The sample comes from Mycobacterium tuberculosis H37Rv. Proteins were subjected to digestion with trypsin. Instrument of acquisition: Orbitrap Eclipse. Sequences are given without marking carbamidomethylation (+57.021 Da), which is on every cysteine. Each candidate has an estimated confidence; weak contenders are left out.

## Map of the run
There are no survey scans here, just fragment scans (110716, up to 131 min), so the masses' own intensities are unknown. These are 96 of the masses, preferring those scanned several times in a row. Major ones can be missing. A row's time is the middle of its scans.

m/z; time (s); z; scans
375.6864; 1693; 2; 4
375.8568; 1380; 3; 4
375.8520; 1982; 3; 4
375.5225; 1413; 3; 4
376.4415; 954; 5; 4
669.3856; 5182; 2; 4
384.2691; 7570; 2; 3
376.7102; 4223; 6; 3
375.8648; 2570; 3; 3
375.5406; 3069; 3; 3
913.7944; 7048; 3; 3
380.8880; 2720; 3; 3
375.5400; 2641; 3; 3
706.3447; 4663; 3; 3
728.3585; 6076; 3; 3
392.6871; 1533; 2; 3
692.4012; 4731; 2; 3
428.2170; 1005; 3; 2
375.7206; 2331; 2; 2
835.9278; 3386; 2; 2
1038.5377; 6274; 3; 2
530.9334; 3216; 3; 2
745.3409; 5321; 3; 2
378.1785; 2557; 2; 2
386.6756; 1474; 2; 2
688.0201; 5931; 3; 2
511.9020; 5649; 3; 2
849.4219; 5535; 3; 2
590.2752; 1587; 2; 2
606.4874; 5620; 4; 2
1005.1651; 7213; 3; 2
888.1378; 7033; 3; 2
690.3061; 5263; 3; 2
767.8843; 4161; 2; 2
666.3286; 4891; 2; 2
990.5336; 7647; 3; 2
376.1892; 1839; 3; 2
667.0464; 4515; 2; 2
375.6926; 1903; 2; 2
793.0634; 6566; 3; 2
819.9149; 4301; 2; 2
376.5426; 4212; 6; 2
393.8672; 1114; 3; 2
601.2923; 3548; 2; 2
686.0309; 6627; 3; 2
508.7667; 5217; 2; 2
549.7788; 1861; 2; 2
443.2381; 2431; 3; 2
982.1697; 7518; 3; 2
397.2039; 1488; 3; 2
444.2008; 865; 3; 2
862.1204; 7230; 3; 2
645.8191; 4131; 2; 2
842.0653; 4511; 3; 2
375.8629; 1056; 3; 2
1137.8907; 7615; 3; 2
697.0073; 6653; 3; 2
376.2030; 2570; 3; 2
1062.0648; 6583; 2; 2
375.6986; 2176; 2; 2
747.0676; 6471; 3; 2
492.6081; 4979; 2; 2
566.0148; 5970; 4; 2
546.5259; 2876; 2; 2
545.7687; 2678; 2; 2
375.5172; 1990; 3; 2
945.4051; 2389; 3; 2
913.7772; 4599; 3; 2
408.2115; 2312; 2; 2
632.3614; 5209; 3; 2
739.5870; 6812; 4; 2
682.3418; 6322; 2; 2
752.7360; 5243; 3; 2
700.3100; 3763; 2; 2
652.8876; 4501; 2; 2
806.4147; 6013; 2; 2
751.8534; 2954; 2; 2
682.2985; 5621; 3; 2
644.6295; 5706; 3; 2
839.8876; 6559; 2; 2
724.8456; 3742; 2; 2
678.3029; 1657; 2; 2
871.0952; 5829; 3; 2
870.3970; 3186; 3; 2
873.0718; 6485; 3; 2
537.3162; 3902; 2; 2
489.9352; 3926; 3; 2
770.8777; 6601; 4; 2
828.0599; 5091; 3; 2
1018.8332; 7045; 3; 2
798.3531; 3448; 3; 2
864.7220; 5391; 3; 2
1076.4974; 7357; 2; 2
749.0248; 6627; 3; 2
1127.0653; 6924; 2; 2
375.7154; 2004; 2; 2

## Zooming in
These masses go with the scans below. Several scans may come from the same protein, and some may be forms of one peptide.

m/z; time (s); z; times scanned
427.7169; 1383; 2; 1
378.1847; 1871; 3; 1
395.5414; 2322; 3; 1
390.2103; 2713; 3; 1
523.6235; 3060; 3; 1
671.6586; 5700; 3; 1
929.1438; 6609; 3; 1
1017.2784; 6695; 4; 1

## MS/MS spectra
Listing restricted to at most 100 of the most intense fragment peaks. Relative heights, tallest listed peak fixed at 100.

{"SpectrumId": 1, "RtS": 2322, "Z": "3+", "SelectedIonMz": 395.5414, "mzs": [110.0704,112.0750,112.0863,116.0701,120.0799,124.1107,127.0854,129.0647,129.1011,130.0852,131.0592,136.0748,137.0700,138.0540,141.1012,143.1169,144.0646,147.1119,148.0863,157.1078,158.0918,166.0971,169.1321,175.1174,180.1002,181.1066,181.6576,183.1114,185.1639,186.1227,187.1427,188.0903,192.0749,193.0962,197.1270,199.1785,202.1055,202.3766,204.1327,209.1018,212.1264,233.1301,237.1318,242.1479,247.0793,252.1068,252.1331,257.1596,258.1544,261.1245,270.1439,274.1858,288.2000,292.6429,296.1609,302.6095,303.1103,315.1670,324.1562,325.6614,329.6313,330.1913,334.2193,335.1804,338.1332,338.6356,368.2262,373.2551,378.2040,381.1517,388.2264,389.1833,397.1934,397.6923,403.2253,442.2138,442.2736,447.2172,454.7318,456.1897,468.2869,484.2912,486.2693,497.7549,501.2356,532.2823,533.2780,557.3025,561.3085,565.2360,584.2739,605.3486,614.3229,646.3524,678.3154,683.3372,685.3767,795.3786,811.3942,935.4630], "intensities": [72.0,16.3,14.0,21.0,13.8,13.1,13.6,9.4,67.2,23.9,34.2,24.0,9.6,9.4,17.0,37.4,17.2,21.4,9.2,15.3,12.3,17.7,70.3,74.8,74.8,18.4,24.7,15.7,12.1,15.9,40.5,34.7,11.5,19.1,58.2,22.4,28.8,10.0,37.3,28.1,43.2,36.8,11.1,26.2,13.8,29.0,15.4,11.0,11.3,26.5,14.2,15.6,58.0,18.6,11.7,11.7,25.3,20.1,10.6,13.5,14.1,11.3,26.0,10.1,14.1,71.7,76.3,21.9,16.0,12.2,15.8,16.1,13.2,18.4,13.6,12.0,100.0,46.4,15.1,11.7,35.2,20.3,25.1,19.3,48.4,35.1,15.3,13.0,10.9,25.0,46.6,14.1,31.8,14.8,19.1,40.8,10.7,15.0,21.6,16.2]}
Identified fragments:
* 147.1119 = y1+
* 204.1327 = y2+
* 447.2172 = y4+
* 584.2739 = y5+
* 292.6429 = y5++
* 683.3372 = y6+
* 811.3942 = y7+
* 261.1245 = b2+
* 129.1011 = y1-H2O+
* 130.0852 = y1-NH3+
* 186.1227 = y2-H2O+
* 315.1670 = y3-H2O+
* 397.1934 = y7-H2O++
* 397.6923 = y7-NH3++
* 197.1270 = b2-CH4SO+
* 233.1301 = a2+
* 110.0704 = immonium H
Candidate sequences:
1) LM[+15.9949]LQVHNEGK (99%)
Source protein: ATP-dependent Clp protease adapter protein ClpS (clpS, P9WPC1)

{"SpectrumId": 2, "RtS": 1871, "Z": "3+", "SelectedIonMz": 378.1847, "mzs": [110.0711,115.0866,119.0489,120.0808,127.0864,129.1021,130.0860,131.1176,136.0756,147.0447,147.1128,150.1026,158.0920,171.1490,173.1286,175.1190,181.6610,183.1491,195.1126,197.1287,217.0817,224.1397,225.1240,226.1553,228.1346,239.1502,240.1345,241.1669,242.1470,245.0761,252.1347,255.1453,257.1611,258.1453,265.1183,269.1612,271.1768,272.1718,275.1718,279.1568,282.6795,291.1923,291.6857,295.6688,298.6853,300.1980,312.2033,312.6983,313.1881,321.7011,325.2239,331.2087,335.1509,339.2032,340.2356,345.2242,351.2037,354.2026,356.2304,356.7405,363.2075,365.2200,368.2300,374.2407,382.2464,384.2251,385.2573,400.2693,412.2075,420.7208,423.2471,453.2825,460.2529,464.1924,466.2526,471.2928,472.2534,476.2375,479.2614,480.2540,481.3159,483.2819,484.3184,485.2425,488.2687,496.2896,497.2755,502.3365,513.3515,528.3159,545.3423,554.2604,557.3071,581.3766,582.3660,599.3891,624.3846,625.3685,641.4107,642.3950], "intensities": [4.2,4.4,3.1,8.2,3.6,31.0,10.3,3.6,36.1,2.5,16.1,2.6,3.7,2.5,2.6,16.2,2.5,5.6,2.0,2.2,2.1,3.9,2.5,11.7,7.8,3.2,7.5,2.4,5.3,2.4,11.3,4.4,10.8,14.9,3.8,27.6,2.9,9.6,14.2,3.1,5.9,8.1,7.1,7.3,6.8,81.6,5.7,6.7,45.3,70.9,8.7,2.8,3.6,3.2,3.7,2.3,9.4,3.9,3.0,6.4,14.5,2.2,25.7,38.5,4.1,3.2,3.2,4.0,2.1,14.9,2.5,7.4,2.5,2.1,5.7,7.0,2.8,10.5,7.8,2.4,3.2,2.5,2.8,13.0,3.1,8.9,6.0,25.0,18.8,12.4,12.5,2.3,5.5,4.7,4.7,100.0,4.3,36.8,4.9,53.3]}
Identified fragments: -
Candidate sequences: no peptide assigned

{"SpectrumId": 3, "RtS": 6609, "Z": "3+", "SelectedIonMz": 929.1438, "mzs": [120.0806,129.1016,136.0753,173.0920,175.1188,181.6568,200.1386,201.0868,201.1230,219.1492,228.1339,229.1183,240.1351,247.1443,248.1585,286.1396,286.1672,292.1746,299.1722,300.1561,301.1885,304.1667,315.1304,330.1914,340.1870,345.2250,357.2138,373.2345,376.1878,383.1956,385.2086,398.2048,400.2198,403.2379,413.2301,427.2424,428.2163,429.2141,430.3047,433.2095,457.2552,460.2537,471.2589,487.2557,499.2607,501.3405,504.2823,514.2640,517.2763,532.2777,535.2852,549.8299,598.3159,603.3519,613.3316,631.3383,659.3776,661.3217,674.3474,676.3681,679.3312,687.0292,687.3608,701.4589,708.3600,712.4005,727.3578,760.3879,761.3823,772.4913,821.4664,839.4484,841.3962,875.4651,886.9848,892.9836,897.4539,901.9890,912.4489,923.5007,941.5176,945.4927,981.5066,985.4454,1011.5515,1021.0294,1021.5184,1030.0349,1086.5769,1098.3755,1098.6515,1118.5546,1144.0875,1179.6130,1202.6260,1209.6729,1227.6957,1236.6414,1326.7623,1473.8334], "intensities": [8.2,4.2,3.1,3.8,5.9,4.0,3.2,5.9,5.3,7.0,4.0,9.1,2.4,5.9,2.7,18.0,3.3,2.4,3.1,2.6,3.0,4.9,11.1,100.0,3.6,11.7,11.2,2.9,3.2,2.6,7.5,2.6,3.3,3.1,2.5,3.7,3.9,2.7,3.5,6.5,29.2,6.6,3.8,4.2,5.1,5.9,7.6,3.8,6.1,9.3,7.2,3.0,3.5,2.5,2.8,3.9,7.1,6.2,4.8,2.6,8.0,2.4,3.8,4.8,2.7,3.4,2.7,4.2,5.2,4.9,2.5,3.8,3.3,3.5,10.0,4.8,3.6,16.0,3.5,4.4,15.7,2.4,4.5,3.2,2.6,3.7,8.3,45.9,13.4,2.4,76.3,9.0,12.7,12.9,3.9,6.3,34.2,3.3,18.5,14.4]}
Identified fragments:
* 175.1188 = y1+
* 345.2250 = y3+
* 460.2537 = y4+
* 941.5176 = y8+
* 471.2589 = y8++
* 674.3474 = y12++
* 897.4539 = y16++
* 981.5066 = y18++
* 1030.0349 = y19++
* 1086.5769 = y20++
* 1144.0875 = y21++
* 1179.6130 = y22++
* 201.0868 = b2+
* 315.1304 = b3+
* 428.2163 = b4+
* 499.2607 = b5+
* 727.3578 = b7+
* 923.5007 = y8-H2O+
* 1021.0294 = y19-H2O++
* 1021.5184 = y19-NH3++
* 173.0920 = a2+
* 400.2198 = a4+
* 228.1339 = internal VAG
* 299.1722 = internal NLA
* 300.1561 = internal LAD
* 429.2141 = internal PPAY
* 613.3316 = internal PPAYIA
* 136.0753 = immonium Y
Candidate sequences:
1) AENLADLPPAYIAVAGYDPLRDDGIR (99%)
Source protein: Esterase LipI (lipI, P71668)
Likely interfering peptide: VEGVFVEPASAASIAGLLK, charge 2, m/z 929.52; its peaks: b2+ 229.1183, b3+ 286.1396, b4+ 385.2086, y4+ 430.3047, y5+ 501.3405, b5+ 532.2777, y7+ 701.4589, b7+ 760.3879, y8+ 772.4913, y12+ 1098.6515, y13+ 1227.6957, y14+ 1326.7623, y15+ 1473.8334

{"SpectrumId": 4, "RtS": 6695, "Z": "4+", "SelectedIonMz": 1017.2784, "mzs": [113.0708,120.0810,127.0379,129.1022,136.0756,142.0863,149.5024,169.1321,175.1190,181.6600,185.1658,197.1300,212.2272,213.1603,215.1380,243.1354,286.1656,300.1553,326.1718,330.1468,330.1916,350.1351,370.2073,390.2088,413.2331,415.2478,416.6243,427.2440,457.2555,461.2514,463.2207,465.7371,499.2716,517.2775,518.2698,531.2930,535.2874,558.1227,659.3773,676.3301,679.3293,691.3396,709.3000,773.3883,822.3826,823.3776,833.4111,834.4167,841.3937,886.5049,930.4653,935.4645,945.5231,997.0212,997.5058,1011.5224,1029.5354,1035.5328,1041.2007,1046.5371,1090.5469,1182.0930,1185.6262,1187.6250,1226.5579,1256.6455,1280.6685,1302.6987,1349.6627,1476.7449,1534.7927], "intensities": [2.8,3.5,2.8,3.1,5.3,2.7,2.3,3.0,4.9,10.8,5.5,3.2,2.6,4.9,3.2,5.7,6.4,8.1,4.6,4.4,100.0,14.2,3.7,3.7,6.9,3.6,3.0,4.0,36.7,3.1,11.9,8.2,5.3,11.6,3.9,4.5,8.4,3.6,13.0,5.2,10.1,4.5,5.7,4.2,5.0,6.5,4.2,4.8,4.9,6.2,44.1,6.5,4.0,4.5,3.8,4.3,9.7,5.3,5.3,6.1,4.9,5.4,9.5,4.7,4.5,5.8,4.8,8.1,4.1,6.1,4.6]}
Identified fragments:
* 175.1190 = y1+
* 390.2088 = y3+
* 461.2514 = y4+
* 691.3396 = y6+
* 833.4111 = y8+
* 930.4653 = y9+
* 465.7371 = y9++
* 1029.5354 = y10+
* 1185.6262 = y12+
* 1476.7449 = y15+
* 1187.6250 = y23++
* 350.1351 = b3+
* 463.2207 = b4+
* 1011.5224 = y10-H2O+
* 300.1553 = internal GEL
* 326.1718 = internal PVE
* 136.0756 = immonium Y
* 834.4167 = y8+ 13C
Candidate sequences:
1) YGELLAAAGVPVEVHNAQTLVHGYVGYAGVVPAATEATNR isolated at M+1 (90%)
Source protein: Esterase LipI (lipI, P71668)

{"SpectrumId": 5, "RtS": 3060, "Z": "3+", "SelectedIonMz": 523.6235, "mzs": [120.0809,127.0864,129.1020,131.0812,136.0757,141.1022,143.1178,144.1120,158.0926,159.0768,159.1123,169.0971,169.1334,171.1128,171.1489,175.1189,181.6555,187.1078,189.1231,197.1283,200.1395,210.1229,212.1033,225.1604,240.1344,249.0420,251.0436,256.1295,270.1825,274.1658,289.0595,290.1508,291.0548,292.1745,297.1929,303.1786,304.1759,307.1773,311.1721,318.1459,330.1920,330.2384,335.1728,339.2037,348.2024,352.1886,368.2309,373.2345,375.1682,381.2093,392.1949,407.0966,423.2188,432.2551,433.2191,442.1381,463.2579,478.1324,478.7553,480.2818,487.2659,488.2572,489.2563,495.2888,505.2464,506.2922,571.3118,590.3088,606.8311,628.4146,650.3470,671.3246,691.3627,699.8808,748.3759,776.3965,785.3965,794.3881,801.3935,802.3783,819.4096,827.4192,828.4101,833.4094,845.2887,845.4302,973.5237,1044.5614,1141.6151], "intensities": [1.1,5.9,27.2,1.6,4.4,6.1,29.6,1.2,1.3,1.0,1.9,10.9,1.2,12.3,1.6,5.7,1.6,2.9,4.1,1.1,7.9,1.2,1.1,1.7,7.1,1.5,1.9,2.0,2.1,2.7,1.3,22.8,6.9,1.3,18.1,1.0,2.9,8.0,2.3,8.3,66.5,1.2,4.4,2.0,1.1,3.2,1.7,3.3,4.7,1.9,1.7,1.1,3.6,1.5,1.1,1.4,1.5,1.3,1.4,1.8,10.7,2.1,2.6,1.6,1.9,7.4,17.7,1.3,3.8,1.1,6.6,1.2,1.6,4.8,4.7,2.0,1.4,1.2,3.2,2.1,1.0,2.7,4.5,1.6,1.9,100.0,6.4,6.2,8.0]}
Identified fragments:
* 175.1189 = y1+
* 303.1786 = y2+
* 489.2563 = y3+
* 590.3088 = y4+
* 748.3759 = y6+
* 845.4302 = y7+
* 423.2188 = y7++
* 973.5237 = y8+
* 487.2659 = y8++
* 1044.5614 = y9+
* 1141.6151 = y10+
* 571.3118 = y10++
* 606.8311 = y11++
* 650.3470 = y12++
* 699.8808 = y13++
* 171.1128 = b2+
* 270.1825 = b3+
* 158.0926 = y1-NH3+
* 827.4192 = y7-H2O+
* 828.4101 = y7-NH3+
* 478.7553 = y8-NH3++
* 339.2037 = b4-H2O+
* 143.1178 = a2+
* 131.0812 = internal SA-CO
* 141.1022 = internal AP-CO
* 159.0768 = internal SA
* 159.1123 = internal VS-CO
* 169.0971 = internal AP
* 187.1078 = internal VS
* 200.1395 = internal AK
* 240.1344 = internal APA
* 256.1295 = internal SAP
* 297.1929 = internal PAK
* 368.2309 = internal APAK
Candidate sequences:
1) AVVSAPAKPGTTWQR (99%)
Source protein: ATP-dependent Clp protease adapter protein ClpS (clpS, P9WPC1)

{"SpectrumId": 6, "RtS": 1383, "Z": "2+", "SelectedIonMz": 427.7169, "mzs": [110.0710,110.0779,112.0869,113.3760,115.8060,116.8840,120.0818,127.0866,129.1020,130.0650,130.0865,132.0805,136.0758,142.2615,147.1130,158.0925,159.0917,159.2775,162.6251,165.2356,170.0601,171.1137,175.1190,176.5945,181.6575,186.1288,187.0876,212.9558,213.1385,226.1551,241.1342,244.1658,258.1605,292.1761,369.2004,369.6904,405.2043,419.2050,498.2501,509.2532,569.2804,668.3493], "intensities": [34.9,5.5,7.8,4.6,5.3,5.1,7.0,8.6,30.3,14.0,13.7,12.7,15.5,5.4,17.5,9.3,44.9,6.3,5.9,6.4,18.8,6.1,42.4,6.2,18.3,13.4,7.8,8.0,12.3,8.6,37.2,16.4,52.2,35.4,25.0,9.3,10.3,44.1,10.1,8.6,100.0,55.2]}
Identified fragments:
* 175.1190 = y1+
* 369.2004 = y3+
* 569.2804 = y5+
* 668.3493 = y6+
* 158.0925 = y1-NH3+
* 258.1605 = a2+
* 419.2050 = p-NH3++
* 171.1137 = internal VA
* 110.0710 = immonium H
* 112.0869 = immonium R-NH3
* 159.0917 = immonium W
Candidate sequences:
1) WVAEHGR (99%)
Source protein: Esterase LipI (lipI, P71668)

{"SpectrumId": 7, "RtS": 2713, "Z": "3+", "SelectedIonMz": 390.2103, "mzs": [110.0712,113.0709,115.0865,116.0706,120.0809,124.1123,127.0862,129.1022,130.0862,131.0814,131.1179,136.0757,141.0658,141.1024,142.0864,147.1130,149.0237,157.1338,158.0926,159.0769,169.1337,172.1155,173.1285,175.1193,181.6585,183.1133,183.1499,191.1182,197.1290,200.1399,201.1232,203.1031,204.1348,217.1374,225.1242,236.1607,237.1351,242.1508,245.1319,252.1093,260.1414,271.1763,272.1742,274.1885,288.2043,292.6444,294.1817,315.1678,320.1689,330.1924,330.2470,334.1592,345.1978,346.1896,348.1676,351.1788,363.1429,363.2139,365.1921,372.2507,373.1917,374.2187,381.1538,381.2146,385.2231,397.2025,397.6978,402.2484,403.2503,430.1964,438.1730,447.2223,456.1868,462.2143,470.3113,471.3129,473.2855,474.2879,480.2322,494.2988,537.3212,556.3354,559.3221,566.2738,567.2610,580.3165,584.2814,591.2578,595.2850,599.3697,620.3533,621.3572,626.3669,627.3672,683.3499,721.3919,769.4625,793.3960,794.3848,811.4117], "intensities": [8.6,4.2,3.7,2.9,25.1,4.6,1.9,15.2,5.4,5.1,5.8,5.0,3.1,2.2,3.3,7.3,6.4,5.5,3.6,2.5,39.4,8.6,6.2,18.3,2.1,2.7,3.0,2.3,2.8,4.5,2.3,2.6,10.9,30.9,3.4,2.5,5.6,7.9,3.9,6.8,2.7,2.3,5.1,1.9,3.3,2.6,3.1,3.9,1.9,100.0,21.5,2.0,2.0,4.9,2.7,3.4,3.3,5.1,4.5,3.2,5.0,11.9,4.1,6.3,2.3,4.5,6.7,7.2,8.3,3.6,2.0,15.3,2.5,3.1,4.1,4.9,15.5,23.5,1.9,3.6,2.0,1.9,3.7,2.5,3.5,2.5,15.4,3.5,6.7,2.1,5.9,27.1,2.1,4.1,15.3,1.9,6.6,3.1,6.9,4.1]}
Against scan 1, this peptide measures about 15.99 Da lighter. The peaks in common include that scan's y1+, y2+, y4+, y5+, y5++, y6+ and y7+. Shifted by that mass: scan 1's b2+ to 245.1319.
Identified fragments:
* 147.1130 = y1+
* 204.1348 = y2+
* 447.2223 = y4+
* 584.2814 = y5+
* 292.6444 = y5++
* 683.3499 = y6+
* 811.4117 = y7+
* 245.1319 = b2+
* 129.1022 = y1-H2O+
* 130.0862 = y1-NH3+
* 315.1678 = y3-H2O+
* 430.1964 = y4-NH3+
* 566.2738 = y5-H2O+
* 567.2610 = y5-NH3+
* 793.3960 = y7-H2O+
* 794.3848 = y7-NH3+
* 397.2025 = y7-H2O++
* 397.6978 = y7-NH3++
* 217.1374 = a2+
* 351.1788 = internal VHN
* 363.1429 = internal HNE-H2O
* 365.1921 = internal QVH
* 373.1917 = internal MLQ
* 381.1538 = internal HNE
* 438.1730 = internal HNEG
* 110.0712 = immonium H
Candidate sequences:
1) LMLQVHNEGK (99%)
Source protein: ATP-dependent Clp protease adapter protein ClpS (clpS, P9WPC1)

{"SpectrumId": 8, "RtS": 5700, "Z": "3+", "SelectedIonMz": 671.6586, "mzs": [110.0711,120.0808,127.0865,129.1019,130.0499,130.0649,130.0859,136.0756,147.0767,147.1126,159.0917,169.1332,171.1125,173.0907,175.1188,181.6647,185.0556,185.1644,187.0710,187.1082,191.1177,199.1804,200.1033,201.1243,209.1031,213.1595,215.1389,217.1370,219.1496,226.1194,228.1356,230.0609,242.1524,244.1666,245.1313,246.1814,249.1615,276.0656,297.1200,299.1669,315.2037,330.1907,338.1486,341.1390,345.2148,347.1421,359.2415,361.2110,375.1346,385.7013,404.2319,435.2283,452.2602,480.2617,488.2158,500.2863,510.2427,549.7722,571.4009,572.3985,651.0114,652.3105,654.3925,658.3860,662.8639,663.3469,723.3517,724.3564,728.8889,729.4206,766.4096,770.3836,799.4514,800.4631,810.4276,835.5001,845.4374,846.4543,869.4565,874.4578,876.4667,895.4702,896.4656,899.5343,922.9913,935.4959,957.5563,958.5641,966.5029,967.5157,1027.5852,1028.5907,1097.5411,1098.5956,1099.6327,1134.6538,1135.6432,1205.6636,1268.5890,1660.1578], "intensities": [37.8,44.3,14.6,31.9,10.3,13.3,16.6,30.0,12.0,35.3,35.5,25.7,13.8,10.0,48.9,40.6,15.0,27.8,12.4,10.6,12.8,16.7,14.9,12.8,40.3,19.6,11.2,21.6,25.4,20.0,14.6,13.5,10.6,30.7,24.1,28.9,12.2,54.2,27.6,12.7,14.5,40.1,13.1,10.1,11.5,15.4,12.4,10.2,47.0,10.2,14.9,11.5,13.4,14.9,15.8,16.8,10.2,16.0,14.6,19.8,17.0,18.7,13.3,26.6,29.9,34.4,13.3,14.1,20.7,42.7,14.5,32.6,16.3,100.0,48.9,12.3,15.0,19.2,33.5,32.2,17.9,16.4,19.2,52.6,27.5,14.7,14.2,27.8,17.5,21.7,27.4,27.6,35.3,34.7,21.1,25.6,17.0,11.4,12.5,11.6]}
Identified fragments: -
Candidate sequences: no confident match
Seems to contain ions of: CDVLVSADWAESNLHAPK, charge 3, m/z 671.32; its peaks: y1+ 147.1126, y2+ 244.1666, b2+ 276.0656, y3+ 315.2037, b3+ 375.1346, y4+ 452.2602, b4+ 488.2158, y9+ 966.5029

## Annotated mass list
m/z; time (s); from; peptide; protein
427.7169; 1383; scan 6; WVAEHGR; lipI
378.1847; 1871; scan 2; unknown; -
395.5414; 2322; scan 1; LM[+15.9949]LQVHNEGK; clpS
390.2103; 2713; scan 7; LMLQVHNEGK; clpS
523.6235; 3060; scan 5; AVVSAPAKPGTTWQR; clpS
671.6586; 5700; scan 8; unknown; -
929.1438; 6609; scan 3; AENLADLPPAYIAVAGYDPLRDDGIR; lipI
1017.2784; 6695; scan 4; YGELLAAAGVPVEVHNAQTLVHGYVGYAGVVPAATEATNR isolated at M+1; lipI

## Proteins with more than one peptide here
- Scans 1, 5 and 7: 2 peptides of ATP-dependent Clp protease adapter protein ClpS (clpS, P9WPC1). These scans cover residues 2-16 and 61-70 of its 101 residues.
- Scans 3, 4 and 6: 3 peptides of Esterase LipI (lipI, P71668). These scans cover residues 144-150 and 244-309 of its 320 residues.